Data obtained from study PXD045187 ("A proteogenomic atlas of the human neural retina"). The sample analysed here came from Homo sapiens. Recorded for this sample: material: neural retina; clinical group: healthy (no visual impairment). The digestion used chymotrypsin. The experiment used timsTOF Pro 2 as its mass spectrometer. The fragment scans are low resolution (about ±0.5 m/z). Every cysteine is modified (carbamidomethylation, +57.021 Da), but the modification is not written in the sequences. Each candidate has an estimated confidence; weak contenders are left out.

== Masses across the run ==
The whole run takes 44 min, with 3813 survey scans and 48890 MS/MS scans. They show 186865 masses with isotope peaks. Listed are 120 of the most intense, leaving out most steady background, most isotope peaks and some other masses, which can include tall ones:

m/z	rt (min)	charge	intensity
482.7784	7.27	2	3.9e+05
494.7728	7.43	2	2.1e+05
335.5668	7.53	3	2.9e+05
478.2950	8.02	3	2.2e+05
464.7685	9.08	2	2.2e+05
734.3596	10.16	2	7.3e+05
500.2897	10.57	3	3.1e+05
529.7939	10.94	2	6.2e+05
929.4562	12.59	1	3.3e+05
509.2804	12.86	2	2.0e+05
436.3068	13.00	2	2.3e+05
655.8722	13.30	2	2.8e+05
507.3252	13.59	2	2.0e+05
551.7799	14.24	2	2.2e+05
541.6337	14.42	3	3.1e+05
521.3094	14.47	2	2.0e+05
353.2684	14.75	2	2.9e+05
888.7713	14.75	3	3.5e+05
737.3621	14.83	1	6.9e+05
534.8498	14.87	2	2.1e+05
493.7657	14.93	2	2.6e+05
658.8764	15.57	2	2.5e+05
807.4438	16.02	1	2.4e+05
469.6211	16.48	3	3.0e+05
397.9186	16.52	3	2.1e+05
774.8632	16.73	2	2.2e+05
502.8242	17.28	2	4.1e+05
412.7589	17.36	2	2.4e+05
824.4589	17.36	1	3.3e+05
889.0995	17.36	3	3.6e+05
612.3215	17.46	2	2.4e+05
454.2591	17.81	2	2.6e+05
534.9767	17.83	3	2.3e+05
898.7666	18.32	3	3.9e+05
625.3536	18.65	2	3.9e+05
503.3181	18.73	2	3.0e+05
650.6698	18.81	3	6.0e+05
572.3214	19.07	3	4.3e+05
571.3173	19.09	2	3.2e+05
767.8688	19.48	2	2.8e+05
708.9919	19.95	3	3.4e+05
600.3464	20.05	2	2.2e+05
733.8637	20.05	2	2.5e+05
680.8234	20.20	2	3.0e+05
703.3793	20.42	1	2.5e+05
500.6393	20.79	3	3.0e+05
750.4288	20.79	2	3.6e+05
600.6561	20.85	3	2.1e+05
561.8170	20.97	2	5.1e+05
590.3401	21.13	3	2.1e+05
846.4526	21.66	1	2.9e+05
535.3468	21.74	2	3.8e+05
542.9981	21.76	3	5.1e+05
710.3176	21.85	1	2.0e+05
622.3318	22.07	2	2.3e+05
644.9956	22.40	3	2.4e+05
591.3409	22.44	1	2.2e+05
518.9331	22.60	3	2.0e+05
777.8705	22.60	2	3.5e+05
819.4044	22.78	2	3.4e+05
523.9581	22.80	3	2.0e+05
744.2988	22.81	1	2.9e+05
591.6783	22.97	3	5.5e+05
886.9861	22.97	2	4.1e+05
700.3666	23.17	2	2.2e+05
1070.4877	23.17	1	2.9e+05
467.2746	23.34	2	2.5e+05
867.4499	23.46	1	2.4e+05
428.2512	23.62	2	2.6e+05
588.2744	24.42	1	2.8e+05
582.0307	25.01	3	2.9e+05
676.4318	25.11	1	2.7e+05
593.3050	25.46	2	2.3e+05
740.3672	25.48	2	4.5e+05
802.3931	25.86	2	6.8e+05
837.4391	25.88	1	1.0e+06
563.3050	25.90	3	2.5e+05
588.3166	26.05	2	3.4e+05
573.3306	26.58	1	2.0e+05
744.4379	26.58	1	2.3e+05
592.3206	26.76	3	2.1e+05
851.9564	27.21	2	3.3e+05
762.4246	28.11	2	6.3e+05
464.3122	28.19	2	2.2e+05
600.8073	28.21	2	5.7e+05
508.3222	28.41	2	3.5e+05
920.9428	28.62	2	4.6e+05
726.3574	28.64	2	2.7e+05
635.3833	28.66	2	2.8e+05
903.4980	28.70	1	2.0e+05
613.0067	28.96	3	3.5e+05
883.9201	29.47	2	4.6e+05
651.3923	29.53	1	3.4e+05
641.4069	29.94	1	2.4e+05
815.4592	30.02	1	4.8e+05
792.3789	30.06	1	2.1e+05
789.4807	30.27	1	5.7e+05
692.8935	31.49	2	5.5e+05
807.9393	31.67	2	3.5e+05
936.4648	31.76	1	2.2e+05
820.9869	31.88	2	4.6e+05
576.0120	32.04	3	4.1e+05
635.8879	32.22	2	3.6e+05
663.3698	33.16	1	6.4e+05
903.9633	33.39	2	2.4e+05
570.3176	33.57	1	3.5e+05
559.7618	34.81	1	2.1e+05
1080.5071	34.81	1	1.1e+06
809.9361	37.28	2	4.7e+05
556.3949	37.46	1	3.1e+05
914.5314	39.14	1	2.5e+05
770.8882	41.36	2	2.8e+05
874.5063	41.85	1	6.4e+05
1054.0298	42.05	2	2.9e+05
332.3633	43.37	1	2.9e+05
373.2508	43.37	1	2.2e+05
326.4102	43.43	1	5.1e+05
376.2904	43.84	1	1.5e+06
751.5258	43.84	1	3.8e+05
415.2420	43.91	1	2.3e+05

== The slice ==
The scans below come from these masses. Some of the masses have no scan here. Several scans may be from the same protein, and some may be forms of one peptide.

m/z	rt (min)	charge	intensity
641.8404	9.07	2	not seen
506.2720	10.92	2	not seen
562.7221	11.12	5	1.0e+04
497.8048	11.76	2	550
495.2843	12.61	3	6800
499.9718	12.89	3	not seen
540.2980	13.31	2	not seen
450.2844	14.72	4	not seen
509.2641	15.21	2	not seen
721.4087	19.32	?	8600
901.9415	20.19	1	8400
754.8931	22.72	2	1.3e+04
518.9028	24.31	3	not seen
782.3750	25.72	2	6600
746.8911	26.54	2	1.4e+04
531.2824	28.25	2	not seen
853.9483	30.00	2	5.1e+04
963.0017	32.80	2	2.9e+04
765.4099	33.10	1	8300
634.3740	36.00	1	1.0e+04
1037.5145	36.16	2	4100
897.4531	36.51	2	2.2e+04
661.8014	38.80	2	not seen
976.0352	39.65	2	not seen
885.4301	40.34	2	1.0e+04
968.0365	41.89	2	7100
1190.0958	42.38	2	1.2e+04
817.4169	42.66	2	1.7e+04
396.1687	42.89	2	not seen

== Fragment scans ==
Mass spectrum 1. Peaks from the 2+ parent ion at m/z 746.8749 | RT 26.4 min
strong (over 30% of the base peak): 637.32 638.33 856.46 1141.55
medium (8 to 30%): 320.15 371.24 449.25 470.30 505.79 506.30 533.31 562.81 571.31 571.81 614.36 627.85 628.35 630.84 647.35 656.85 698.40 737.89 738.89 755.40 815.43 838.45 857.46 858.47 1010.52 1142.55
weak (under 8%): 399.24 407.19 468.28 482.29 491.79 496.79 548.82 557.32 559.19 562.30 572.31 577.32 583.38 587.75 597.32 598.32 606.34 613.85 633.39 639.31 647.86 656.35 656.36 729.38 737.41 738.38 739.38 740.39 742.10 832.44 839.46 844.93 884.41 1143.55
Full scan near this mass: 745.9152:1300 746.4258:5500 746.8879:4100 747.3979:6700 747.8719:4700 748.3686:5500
Shortlist:
1) AGAKAALDGTPGMIGY [0.99]
Assignments: y6 (637.32) | b5 (399.24) | b6 (470.30) | b7 (583.38) | b8 (698.40) | b9 (755.40) | b10 (856.46) | b12 (1010.52) | b12^2+ (505.79) | b13 (1141.55) | b13^2+ (571.31) | b14^2+ (627.85) | b9-18 (737.41) | b10-18 (838.45) | a5 (371.24) | y13^2+ or b15-18^2+ (647.35) | precursor-18^2+ (737.89) | y6 13C (638.33) | b10 13C (857.46) | b13 13C (1142.55)

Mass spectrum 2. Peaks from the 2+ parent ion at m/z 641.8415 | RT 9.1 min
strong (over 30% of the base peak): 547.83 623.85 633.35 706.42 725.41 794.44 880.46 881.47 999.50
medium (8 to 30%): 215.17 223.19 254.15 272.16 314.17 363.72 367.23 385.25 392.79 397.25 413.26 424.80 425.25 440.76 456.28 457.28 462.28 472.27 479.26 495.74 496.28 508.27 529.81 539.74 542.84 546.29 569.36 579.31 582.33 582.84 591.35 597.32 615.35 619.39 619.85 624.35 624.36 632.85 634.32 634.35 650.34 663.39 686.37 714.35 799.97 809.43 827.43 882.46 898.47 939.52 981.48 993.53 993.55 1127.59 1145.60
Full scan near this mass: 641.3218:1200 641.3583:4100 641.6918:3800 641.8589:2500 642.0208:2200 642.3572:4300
Shortlist:
1) TSTISSHLATKH [0.99]
Assignments: y4 (456.28) | y5 (569.36) | y6 (706.42) | y7^2+ (397.25) | y8 (880.46) | y9 (993.53) | y10^2+ (547.83) | y11^2+ (591.35) | b7 (714.35) | b8 (827.43) | b9 (898.47) | b10 (999.50) | b11 (1127.59) | y3-18 (367.23) | b3-18 (272.16) | b5-18 (472.27) | b8-18 (809.43) | b10-18 (981.48) | a5 (462.28) | a7 (686.37) | y3 or b4-18 (385.25) | y8^2+ or b9-18^2+ (440.76) | precursor-18^2+ (632.85) | y8 13C (881.47)

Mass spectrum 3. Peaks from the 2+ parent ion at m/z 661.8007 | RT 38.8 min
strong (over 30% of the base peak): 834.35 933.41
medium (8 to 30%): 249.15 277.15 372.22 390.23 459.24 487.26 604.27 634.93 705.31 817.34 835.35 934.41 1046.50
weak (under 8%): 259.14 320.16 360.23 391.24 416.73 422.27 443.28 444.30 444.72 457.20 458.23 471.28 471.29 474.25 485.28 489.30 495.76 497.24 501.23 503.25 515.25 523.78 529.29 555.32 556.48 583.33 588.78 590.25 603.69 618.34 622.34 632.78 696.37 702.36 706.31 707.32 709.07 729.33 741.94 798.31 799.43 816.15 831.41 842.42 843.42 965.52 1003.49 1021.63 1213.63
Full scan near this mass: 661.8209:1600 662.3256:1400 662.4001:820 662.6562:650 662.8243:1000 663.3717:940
Shortlist:
1) EFLVETFHDW [0.90]
Assignments: y2 (320.16) | y3 (457.20) | y4 (604.27) | y5 (705.31) | y6 (834.35) | y7 (933.41) | y8 (1046.50) | y8^2+ (523.78) | b2 (277.15) | b3 (390.23) | b4 (489.30) | b5 (618.34) | b8 (1003.49) | b2-18 (259.14) | b3-18 (372.22) | b4-18 (471.29) | a2 (249.15) | b3 13C (391.24) | y5 13C (706.31) | y6 13C (835.35) | y7 13C (934.41)

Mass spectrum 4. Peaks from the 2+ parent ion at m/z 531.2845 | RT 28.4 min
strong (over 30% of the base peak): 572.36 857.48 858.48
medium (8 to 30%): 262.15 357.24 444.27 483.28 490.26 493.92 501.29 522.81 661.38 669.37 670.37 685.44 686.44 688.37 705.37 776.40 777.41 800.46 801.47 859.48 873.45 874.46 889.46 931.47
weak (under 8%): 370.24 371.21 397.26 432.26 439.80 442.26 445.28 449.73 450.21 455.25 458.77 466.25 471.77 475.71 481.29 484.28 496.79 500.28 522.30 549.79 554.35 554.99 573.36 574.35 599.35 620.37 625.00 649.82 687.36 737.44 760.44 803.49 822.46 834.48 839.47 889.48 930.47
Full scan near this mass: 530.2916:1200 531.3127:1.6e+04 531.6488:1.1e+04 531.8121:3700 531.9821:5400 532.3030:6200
Shortlist:
1) GFGDLKSPAGL [0.99]
Assignments: y4 (357.24) | y5 (444.27) | y6 (572.36) | y7 (685.44) | y8 (800.46) | y9 (857.48) | b3 (262.15) | b5 (490.26) | b7 (705.37) | b9 (873.45) | b10 (930.47) | y6-18 (554.35) | y9-18 (839.47) | y10-18^2+ (493.92) | b7-17 (688.37) | precursor-18^2+ (522.30) | y5 13C (445.28) | y6 13C (573.36) | y8 13C (801.47) | y9 13C (858.48)

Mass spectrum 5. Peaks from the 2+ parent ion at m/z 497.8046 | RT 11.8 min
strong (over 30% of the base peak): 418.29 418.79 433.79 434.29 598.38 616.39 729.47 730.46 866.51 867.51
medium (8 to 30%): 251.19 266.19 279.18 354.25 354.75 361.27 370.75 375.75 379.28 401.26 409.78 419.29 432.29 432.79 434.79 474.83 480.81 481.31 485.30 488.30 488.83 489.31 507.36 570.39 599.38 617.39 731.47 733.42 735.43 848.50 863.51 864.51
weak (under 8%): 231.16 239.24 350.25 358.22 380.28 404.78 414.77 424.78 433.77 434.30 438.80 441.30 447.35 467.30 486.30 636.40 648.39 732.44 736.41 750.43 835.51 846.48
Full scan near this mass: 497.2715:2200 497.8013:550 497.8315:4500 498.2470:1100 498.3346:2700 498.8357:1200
Shortlist:
1) KHLKEGGLL [0.99]
Assignments: y5 (488.30) | y6 (616.39) | y7 (729.47) | y8 (866.51) | y8^2+ (433.79) | b2 (266.19) | b3 (379.28) | b4 (507.36) | b5 (636.40) | b7 (750.43) | b8 (863.51) | y8-18 (848.50) | b3-18 (361.27) | b7-17 (733.42) | b8-17 (846.48) | a8 (835.51) | precursor-18^2+ (488.83) | y7 13C (730.46) | y8 13C (867.51)

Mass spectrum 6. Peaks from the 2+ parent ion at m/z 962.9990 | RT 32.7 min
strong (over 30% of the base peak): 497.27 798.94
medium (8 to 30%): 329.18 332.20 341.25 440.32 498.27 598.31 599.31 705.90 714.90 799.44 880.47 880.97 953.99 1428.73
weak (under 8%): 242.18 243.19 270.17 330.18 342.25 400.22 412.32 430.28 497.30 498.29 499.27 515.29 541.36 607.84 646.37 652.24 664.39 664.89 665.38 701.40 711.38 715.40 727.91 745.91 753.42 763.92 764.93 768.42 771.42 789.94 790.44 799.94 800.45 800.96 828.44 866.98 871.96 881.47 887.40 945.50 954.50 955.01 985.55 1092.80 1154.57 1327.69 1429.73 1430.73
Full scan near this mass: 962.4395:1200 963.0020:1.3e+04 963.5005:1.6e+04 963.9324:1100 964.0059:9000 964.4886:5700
Shortlist:
1) IQVVTTEGRTELTPAYF [0.99]
Assignments: y2 (329.18) | y3 (400.22) | y4 (497.27) | y5 (598.31) | y6 (711.38) | y10 (1154.57) | b2 (242.18) | b3 (341.25) | b4 (440.32) | b5 (541.36) | b7 (771.42) | b8 (828.44) | b12 (1327.69) | b13 (1428.73) | b13^2+ (714.90) | b15^2+ (798.94) | b16^2+ (880.47) | b7-18 (753.42) | b13-18^2+ (705.90) | a4 (412.32) | precursor-18^2+ (953.99) | b13 13C (1429.73)

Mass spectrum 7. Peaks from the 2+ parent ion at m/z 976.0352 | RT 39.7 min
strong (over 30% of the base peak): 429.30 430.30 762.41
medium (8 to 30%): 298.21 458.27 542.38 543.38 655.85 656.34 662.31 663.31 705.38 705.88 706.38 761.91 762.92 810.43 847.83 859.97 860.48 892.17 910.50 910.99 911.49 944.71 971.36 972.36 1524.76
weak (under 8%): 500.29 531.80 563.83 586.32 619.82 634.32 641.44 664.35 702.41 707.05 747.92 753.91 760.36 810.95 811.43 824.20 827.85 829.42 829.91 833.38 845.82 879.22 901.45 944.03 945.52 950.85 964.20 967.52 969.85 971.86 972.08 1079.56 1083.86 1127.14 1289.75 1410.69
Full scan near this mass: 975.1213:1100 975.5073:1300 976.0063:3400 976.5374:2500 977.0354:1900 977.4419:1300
Shortlist:
1) AGKNSGM(+15.99)PPGAAAIAVLPVTL [0.99]
Assignments: y4 (429.30) | y5 (542.38) | y6 (641.44) | y14 (1289.75) | b5 (458.27) | b7 (662.31) | b15^2+ (655.85) | b16^2+ (705.38) | b17^2+ (761.91) | b18^2+ (810.43) | b19^2+ (859.97) | b20^2+ (910.50) | a7 (634.32)

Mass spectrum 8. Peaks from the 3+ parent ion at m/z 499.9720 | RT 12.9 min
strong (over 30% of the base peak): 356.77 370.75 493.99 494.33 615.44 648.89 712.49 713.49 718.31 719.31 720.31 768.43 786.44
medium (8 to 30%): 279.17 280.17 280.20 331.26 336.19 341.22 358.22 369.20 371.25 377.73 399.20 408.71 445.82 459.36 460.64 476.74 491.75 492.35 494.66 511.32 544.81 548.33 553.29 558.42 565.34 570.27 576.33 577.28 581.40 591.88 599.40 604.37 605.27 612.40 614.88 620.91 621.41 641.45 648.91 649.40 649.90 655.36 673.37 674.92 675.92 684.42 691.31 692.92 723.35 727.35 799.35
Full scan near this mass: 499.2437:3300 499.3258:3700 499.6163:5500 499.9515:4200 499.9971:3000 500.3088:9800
Shortlist:
1) EKEKASLPGVKKAL [0.99]
Assignments: y3 (331.26) | y4 (459.36) | y5 (558.42) | y6 (615.44) | y7 (712.49) | y7^2+ (356.77) | y10^2+ (492.35) | y12^2+ (620.91) | b6 (673.37) | b7 (786.44) | b12^2+ (648.89) | b3-18 (369.20) | b6-18 (655.36) | precursor-18^3+ (493.99) | y7 13C (713.49)

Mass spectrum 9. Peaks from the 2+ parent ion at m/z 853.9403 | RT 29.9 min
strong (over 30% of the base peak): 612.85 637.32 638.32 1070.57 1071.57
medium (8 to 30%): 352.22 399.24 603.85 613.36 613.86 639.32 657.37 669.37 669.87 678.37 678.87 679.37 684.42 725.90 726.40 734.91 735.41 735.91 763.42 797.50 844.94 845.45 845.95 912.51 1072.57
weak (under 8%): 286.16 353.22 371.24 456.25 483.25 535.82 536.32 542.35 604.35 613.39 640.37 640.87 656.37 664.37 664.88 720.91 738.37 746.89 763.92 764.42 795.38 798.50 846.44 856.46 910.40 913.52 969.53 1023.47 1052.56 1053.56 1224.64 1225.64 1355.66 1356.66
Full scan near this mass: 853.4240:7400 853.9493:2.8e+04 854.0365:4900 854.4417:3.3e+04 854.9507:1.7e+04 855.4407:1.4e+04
Against scan 1, this peptide measures about 214.13 Da heavier. Shared peaks include scan 1's y6. Moved by the same mass: that scan's b5 to 613.36 (b7 here), b6 to 684.42 (b8 here), b7 to 797.50 (b9 here), b8 to 912.51 (b10 here), b9 to 969.53 (b11 here).
Shortlist:
1) TLAGAKAALDGTPGMIGY [0.99]
Assignments: y3 (352.22) | y4 (483.25) | y6 (637.32) | y7 (738.37) | y8 (795.38) | y9 (910.40) | y10 (1023.47) | y16^2+ (746.89) | b3 (286.16) | b6 (542.35) | b7 (613.36) | b8 (684.42) | b9 (797.50) | b9^2+ (399.24) | b10 (912.51) | b11 (969.53) | b12 (1070.57) | b12^2+ (535.82) | b14 (1224.64) | b14^2+ (612.85) | b15 (1355.66) | b15^2+ (678.37) | b16^2+ (734.91) | b17^2+ (763.42) | b12-18 (1052.56) | a8 (656.37) | precursor-18^2+ (844.94) | y6 13C (638.32) | b9 13C (798.50) | b10 13C (913.52) | b12 13C (1071.57) | b15 13C (1356.66)

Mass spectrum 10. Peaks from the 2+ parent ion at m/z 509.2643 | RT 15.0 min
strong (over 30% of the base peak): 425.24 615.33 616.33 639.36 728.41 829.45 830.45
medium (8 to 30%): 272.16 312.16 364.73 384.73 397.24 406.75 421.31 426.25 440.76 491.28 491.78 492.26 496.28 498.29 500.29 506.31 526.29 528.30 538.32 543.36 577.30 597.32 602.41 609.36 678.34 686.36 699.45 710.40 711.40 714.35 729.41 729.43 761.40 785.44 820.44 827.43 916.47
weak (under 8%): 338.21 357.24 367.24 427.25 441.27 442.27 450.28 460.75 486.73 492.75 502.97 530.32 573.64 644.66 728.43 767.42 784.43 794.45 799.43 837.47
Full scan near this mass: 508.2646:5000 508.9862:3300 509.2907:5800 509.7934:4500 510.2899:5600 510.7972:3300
Compared with scan 2, this peptide measures about 265.15 Da lighter. Recurring here: scan 2's b7 and b8. Shifted by that mass: that scan's y6 to 441.27 (y4 here), y8 to 615.33 (y6 here), y9 to 728.41 (y7 here).
Shortlist:
1) TSTISSHLAT [0.99]
Assignments: y4 (441.27) | y5 (528.30) | y6 (615.33) | y7 (728.41) | y7^2+ (364.73) | y8 (829.45) | y9 (916.47) | b6 (577.30) | b7 (714.35) | b8 (827.43) | y6-18 (597.32) | y7-18 (710.40) | b3-18 (272.16) | a7 (686.36) | a8 (799.43) | precursor-18^2+ (500.29) | y8 13C (830.45)

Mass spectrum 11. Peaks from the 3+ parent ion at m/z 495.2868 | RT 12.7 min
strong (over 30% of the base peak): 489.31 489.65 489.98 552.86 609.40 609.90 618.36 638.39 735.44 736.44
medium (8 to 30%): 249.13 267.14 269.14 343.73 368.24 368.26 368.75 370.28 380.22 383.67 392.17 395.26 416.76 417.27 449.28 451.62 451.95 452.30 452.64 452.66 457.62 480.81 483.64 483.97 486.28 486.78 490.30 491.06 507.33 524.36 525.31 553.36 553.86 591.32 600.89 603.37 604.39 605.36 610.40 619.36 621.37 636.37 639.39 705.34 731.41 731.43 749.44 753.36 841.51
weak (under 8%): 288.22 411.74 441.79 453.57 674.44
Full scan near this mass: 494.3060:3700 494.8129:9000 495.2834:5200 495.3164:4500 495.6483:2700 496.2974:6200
Shortlist:
1) EHLKQLPNHRVL [0.99]
Assignments: y4 (524.36) | y5 (638.39) | y6 (735.44) | y6^2+ (368.24) | y9^2+ (552.86) | y10^2+ (609.40) | b2 (267.14) | b3 (380.22) | b5 (636.37) | b6 (749.44) | b8^2+ (480.81) | y3-17 (370.28) | y4-17 (507.33) | y5-17 (621.37) | b2-18 (249.13) | b6-18 (731.41) | b5-18 or b10-18^2+ (618.36) | precursor-18^3+ (489.65) | y4 13C (525.31) | y5 13C (639.39) | y6 13C (736.44)

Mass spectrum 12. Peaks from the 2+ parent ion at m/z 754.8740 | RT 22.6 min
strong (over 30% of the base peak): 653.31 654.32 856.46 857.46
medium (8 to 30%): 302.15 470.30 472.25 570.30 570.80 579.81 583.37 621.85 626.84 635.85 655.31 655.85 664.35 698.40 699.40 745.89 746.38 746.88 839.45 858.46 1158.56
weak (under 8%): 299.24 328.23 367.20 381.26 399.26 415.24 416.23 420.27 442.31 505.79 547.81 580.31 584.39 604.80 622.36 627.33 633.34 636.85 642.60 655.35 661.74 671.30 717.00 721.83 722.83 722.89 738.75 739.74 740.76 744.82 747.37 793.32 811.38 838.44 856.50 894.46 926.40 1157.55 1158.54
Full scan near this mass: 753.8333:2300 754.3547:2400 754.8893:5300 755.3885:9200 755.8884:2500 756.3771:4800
Against scan 1, this peptide measures about 16.00 Da heavier. Recurring here: scan 1's b5, b6, b7, b8 and b10. Moved by the same mass, divided by the ion's charge: scan 1's b13 to 1157.55, b14^2+ to 635.85, y6 to 653.31.
Shortlist:
1) AGAKAALDGTPGM(+15.99)IGY [0.98]
Assignments: y6 (653.31) | y8 (811.38) | y9 (926.40) | b4 (328.23) | b5 (399.26) | b6 (470.30) | b7 (583.37) | b8 (698.40) | b10 (856.46) | b13 (1157.55) | b14^2+ (635.85) | b15^2+ (664.35) | y8-18 (793.32) | b5-18 (381.26) | b10-18 (838.44) | b10-17 (839.45) | a6 (442.31) | precursor-18^2+ (745.89) | b7 13C (584.39) | y6 13C (654.32)

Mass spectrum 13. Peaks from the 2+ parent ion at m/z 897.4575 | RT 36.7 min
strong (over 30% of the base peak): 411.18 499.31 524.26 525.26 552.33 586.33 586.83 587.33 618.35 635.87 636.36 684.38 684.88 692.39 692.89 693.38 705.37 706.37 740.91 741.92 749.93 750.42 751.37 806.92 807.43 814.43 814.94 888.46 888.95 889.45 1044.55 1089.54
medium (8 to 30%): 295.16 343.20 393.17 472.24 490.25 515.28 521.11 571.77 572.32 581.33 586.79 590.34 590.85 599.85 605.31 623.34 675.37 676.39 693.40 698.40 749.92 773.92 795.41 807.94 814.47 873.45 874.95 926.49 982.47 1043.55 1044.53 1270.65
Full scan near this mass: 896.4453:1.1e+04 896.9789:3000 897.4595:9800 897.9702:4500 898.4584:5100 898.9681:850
Relative to scan 4, this peptide measures about 732.35 Da heavier. Shared peaks include that scan's b5, b7 and b9. Shifted by that mass: scan 4's y4 to 1089.54 (y10 here).
Shortlist:
1) GFGDLKSPAGLQVLNDY [0.99]
Assignments: y3 (411.18) | y4 (524.26) | y5 (623.34) | y10 (1089.54) | y15^2+ (795.41) | b5 (490.25) | b6 (618.35) | b7 (705.37) | b9 (873.45) | b11 (1043.55) | b12^2+ (586.33) | b13 (1270.65) | b13^2+ (635.87) | b14^2+ (692.39) | b16^2+ (806.92) | y3-18 (393.17) | y5-18 (605.31) | b5-18 (472.24) | a6 (590.34) | precursor-18^2+ (888.46) | b7 13C (706.37)

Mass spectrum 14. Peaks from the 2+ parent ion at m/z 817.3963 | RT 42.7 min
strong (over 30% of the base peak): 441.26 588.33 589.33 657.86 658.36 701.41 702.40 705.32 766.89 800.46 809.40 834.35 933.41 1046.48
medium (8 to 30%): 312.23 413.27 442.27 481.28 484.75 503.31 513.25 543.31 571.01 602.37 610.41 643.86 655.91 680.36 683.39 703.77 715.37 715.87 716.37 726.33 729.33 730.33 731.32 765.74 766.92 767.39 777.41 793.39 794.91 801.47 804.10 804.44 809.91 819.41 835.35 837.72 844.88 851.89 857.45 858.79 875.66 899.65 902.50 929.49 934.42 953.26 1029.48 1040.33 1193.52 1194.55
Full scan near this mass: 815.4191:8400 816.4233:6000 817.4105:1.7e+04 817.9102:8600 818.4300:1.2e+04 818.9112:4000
Against scan 3, the neutral mass is about 311.19 Da heavier. Shared peaks include that scan's y5, y6, y7 and y8. Moved by the same mass: scan 3's b2 to 588.33 (b5 here), b3 to 701.41 (b6 here), b4 to 800.46 (b7 here), b5 to 929.49 (b8 here).
Shortlist:
1) TPLEFLVETFHDW [0.99]
Assignments: y5 (705.32) | y6 (834.35) | y7 (933.41) | y8 (1046.48) | y9 (1193.52) | y12^2+ (766.89) | b3 (312.23) | b4 (441.26) | b5 (588.33) | b6 (701.41) | b7 (800.46) | b8 (929.49) | b11^2+ (657.86) | b6-18 (683.39) | a4 (413.27) | b4 13C (442.27) | b5 13C (589.33) | b7 13C (801.47) | y6 13C (835.35) | y7 13C (934.42) | y9 13C (1194.55)

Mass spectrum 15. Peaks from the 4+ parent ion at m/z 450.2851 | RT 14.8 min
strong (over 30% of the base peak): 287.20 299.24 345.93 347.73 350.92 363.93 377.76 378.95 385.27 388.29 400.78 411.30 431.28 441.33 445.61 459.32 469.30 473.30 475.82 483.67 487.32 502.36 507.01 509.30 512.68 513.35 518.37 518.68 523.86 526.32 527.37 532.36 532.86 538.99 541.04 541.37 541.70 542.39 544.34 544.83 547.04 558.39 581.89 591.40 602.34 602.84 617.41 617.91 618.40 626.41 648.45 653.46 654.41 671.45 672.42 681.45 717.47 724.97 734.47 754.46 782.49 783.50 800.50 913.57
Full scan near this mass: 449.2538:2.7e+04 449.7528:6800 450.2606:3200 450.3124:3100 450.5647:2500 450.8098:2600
Shortlist:
1) ESKKAKKPALVAKSSIL [0.99]
Assignments: y6 (618.40) | y7 (717.47) | b4 (473.30) | b5 (544.34) | b7 (800.50) | b10^2+ (541.37) | b12^2+ (626.41)

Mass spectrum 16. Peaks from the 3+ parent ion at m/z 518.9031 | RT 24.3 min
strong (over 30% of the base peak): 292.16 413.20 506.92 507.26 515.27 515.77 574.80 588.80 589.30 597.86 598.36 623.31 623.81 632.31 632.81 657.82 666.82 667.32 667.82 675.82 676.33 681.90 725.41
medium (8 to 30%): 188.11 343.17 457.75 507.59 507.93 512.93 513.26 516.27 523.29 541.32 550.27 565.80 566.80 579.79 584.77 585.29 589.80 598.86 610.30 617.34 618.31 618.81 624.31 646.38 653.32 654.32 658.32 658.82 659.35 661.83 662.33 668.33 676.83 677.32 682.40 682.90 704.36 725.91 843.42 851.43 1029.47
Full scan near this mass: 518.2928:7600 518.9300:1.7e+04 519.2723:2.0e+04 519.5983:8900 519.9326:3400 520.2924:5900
Shortlist:
1) NRKSMPEADFSSW [0.99]
Assignments: y2 (292.16) | b5 (617.34) | b7 (843.42) | b8^2+ (457.75) | b9 (1029.47) | b9^2+ (515.27) | b10^2+ (588.80) | b11^2+ (632.31) | b12^2+ (675.82) | b10-18^2+ (579.79) | precursor-18^3+ (513.26) | b5 13C (618.31)

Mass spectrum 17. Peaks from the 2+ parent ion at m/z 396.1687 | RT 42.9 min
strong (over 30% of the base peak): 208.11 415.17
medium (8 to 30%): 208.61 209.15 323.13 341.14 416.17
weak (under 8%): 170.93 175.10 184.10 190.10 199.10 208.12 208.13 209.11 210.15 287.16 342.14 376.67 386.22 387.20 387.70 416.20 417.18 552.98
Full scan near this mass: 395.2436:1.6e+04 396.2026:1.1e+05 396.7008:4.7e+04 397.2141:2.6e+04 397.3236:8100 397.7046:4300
Shortlist: no reliable match

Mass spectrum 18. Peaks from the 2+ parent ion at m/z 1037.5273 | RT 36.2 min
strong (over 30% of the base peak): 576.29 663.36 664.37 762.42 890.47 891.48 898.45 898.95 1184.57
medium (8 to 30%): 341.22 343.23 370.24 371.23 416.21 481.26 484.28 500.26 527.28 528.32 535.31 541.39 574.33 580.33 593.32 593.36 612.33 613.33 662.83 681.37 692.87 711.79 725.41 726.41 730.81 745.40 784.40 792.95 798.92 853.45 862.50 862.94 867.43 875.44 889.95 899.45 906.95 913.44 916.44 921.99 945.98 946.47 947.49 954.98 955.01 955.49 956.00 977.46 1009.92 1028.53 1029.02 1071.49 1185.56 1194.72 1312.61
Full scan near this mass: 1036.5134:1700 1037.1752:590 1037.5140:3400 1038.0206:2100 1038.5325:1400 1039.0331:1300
Shortlist:
1) (+42.01)-AASVEQREGTIQVQGQALF [0.99]
Assignments: y5 (535.31) | y6 (663.36) | y7 (762.42) | y8 (890.47) | b4 (371.23) | b5 (500.26) | b7 (784.40) | b8 (913.44) | b10 (1071.49) | b11 (1184.57) | b12 (1312.61) | b17^2+ (898.45) | y7-17 (745.40) | a4 (343.23) | precursor-18^2+ (1028.53) | y6 13C (664.37) | b11 13C (1185.56)

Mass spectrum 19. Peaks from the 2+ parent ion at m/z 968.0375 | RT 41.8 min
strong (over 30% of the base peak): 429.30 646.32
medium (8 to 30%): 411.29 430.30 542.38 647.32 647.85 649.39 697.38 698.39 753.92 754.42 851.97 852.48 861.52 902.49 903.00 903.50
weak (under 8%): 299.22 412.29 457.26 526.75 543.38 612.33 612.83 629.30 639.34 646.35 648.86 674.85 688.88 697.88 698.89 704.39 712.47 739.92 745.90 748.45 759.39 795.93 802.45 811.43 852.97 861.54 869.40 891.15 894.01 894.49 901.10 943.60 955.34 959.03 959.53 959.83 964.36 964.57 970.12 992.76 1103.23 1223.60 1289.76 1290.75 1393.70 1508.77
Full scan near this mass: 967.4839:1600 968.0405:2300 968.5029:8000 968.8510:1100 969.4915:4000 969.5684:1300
Compared with scan 7, this peptide measures about 16.00 Da lighter. Shared peaks include scan 7's y4, y5 and y14. Moved by the same mass, divided by the ion's charge: that scan's b7 to 646.32, b15^2+ to 647.85, b16^2+ to 697.38, b17^2+ to 753.92, b19^2+ to 851.97.
Shortlist:
1) AGKNSGMPPGAAAIAVLPVTL [0.90]
Assignments: y4 (429.30) | y5 (542.38) | y7 (712.47) | y14 (1289.76) | b7 (646.32) | b14 (1223.60) | b15^2+ (647.85) | b16 (1393.70) | b16^2+ (697.38) | b17^2+ (753.92) | b19^2+ (851.97) | b20^2+ (902.49) | y4-18 (411.29) | b7-17 (629.30) | a10 (869.40) | precursor-18^2+ (959.03) | y5 13C (543.38)

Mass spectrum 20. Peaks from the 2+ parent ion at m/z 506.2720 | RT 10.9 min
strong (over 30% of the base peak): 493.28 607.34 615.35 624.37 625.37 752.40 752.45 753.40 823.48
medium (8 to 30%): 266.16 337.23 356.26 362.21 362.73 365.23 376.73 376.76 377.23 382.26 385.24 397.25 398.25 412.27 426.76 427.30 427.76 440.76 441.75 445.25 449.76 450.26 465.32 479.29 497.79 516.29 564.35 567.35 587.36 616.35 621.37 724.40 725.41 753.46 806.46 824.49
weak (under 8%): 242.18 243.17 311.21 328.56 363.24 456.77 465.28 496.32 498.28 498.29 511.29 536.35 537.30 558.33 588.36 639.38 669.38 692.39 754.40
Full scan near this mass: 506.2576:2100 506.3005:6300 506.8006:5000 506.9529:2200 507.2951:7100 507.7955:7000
Shortlist:
1) GMAKGAVHQL [0.99]
Assignments: y3 (397.25) | y4 (496.32) | y5 (567.35) | y6 (624.37) | y7 (752.45) | y8 (823.48) | y8^2+ (412.27) | b5 (445.25) | b6 (516.29) | b7 (615.35) | y2-17 (243.17) | y4-17 (479.29) | y6-17 (607.34) | y8-17 (806.46) | b5-18 (427.30) | b6-18 (498.28) | a7 (587.36) | y7^2+ or b8^2+ (376.73) | y6 13C (625.37) | y8 13C (824.49)

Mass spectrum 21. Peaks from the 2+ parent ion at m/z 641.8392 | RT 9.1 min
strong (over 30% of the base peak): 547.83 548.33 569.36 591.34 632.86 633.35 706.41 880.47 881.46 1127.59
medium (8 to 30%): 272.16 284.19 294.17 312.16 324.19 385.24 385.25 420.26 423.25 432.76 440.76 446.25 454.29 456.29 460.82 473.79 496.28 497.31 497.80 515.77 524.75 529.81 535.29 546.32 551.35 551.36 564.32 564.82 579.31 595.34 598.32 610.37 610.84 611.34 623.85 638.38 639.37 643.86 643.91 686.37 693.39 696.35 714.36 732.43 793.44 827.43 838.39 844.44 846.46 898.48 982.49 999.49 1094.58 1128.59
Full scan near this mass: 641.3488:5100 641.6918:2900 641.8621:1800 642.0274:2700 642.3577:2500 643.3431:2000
Same precursor as scan 2 and at about the same time. The peaks in common include that scan's b10, b11, y4, y5, y6, y8, y10^2+ and y11^2+.
Shortlist:
1) TSTISSHLATKH [0.99]
Assignments: y2 (284.19) | y4 (456.29) | y5 (569.36) | y6 (706.41) | y7 (793.44) | y8 (880.47) | y10 (1094.58) | y10^2+ (547.83) | y11^2+ (591.34) | b7 (714.36) | b8 (827.43) | b9 (898.48) | b10 (999.49) | b11 (1127.59) | y5-18 (551.36) | b3-18 (272.16) | b7-18 (696.35) | a7 (686.37) | y3 or b4-18 (385.24) | y8^2+ or b9-18^2+ (440.76) | precursor-18^2+ (632.86) | y8 13C (881.46) | b11 13C (1128.59)

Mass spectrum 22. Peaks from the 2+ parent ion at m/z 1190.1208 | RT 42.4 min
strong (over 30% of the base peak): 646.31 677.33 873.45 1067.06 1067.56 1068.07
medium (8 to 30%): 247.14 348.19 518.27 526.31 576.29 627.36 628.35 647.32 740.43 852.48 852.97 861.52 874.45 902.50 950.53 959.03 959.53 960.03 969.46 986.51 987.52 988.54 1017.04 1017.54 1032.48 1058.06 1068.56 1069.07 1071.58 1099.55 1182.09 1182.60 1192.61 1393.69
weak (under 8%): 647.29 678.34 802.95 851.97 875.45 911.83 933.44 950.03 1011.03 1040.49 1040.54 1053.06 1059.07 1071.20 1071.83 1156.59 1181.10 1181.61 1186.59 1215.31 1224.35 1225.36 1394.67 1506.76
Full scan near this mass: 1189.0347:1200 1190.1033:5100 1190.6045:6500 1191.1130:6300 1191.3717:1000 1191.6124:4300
Compared with scan 19, this peptide measures about 444.17 Da heavier. The peaks in common include that scan's b7, b16, b19^2+ and b20^2+. Shifted by that mass: that scan's y4 to 873.45 (y8 here), y5 to 986.51 (y9 here), y7 to 1156.59 (y11 here).
Shortlist:
1) AGKNSGMPPGAAAIAVLPVTLDTPM [0.90]
Assignments: y2 (247.14) | y3 (348.19) | y5 (576.29) | y6 (677.33) | y8 (873.45) | y9 (986.51) | y11 (1156.59) | b7 (646.31) | b16 (1393.69) | b17 (1506.76) | b19^2+ (851.97) | b20^2+ (902.50) | b21^2+ (959.03) | b23^2+ (1067.06) | y9-17 (969.46) | b11-18 (950.53) | precursor-18^2+ (1181.10) | precursor-17^2+ (1182.09) | b7 13C (647.29) | y6 13C (678.34) | y8 13C (874.45) | y9 13C (987.52) | b16 13C (1394.67)

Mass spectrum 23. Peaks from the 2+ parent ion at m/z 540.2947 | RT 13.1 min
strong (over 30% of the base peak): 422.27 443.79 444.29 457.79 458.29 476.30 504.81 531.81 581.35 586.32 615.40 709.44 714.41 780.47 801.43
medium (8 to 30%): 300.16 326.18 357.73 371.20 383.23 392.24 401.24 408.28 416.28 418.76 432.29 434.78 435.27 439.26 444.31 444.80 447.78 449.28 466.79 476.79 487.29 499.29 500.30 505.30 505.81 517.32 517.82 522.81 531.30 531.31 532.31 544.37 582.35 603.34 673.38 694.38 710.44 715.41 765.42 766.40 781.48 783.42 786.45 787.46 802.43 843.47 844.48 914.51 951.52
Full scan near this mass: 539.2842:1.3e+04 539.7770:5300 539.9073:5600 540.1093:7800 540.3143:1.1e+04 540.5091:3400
Shortlist:
1) AGGNAKSKSLF [0.99]
Assignments: y5 (581.35) | y6 (709.44) | y7 (780.47) | y8^2+ (447.78) | y9 (951.52) | y10^2+ (504.81) | b4 (300.16) | b5 (371.20) | b6 (499.29) | b7 (586.32) | b8 (714.41) | b9 (801.43) | b10 (914.51) | b10^2+ (457.79) | b9-18 (783.42) | y9^2+ or y4-18 (476.30) | precursor-18^2+ (531.31) | y5 13C (582.35) | y6 13C (710.44) | b9 13C (802.43)

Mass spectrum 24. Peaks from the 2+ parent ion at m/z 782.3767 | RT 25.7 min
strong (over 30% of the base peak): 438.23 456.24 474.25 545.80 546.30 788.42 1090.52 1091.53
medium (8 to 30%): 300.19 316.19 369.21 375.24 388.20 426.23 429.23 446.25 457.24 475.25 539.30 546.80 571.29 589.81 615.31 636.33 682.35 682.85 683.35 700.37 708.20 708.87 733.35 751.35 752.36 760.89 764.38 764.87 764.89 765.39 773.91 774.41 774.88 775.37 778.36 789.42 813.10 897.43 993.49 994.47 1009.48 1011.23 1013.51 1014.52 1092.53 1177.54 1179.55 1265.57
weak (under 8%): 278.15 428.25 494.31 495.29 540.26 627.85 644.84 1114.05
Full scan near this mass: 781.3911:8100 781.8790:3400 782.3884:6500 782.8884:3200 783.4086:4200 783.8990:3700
Shortlist:
1) EAVSSPPPADLCHAL [0.90]
Assignments: y9 (993.49) | y10 (1090.52) | y10^2+ (545.80) | y11 (1177.54) | y13^2+ (682.35) | b3 (300.19) | b5 (474.25) | b6 (571.29) | b4-18 (369.21) | b5-18 (456.24) | a5 (446.25) | y10 13C (1091.53)

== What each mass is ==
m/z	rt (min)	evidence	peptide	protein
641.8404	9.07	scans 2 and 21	TSTISSHLATKH	QDPR
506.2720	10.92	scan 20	GMAKGAVHQL	QDPR
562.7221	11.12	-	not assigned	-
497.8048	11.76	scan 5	KHLKEGGLL	QDPR
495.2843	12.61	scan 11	EHLKQLPNHRVL	ABHD14B
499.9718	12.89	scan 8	EKEKASLPGVKKAL	EEF1B2
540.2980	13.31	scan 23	AGGNAKSKSLF	QDPR
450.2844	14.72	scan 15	ESKKAKKPALVAKSSIL	EEF1B2
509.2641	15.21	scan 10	TSTISSHLAT	QDPR
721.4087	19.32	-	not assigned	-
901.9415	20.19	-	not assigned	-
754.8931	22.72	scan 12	AGAKAALDGTPGM(+15.99)IGY	QDPR
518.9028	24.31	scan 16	NRKSMPEADFSSW	QDPR
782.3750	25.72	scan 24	EAVSSPPPADLCHAL	EEF1B2
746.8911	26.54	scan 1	AGAKAALDGTPGMIGY	QDPR
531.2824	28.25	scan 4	GFGDLKSPAGL	EEF1B2
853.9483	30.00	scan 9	TLAGAKAALDGTPGMIGY	QDPR
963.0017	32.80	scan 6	IQVVTTEGRTELTPAYF	QDPR
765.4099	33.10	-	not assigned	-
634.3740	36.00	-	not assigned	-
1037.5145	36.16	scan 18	(+42.01)-AASVEQREGTIQVQGQALF	ABHD14B
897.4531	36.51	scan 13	GFGDLKSPAGLQVLNDY	EEF1B2
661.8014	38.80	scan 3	EFLVETFHDW	QDPR
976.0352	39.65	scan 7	AGKNSGM(+15.99)PPGAAAIAVLPVTL	QDPR
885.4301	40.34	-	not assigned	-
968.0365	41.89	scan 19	AGKNSGMPPGAAAIAVLPVTL	QDPR
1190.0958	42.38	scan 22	AGKNSGMPPGAAAIAVLPVTLDTPM	QDPR
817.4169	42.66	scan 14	TPLEFLVETFHDW	QDPR
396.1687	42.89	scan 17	not assigned	-

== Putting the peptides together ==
- Scans 1, 2, 3, 5, 6, 7, 9, 10, 12, 14, 16, 19, 20, 21, 22 and 23: 13 peptides of Dihydropteridine reductase (QDPR, P09417). These scans cover residues 91-101, 114-160, 165-215 and 228-244 of its 244 residues.
- Scans 4, 8, 13, 15 and 24: 5 peptides of Elongation factor 1-beta (EEF1B2, P24534). These scans cover residues 2-18, 39-53, 63-76 and 127-143 of its 225 residues.
- Scans 11 and 18: 2 peptides of Putative protein-lysine deacylase ABHD14B (ABHD14B, Q96IU4). These scans cover residues 2-20 and 170-181 of its 210 residues.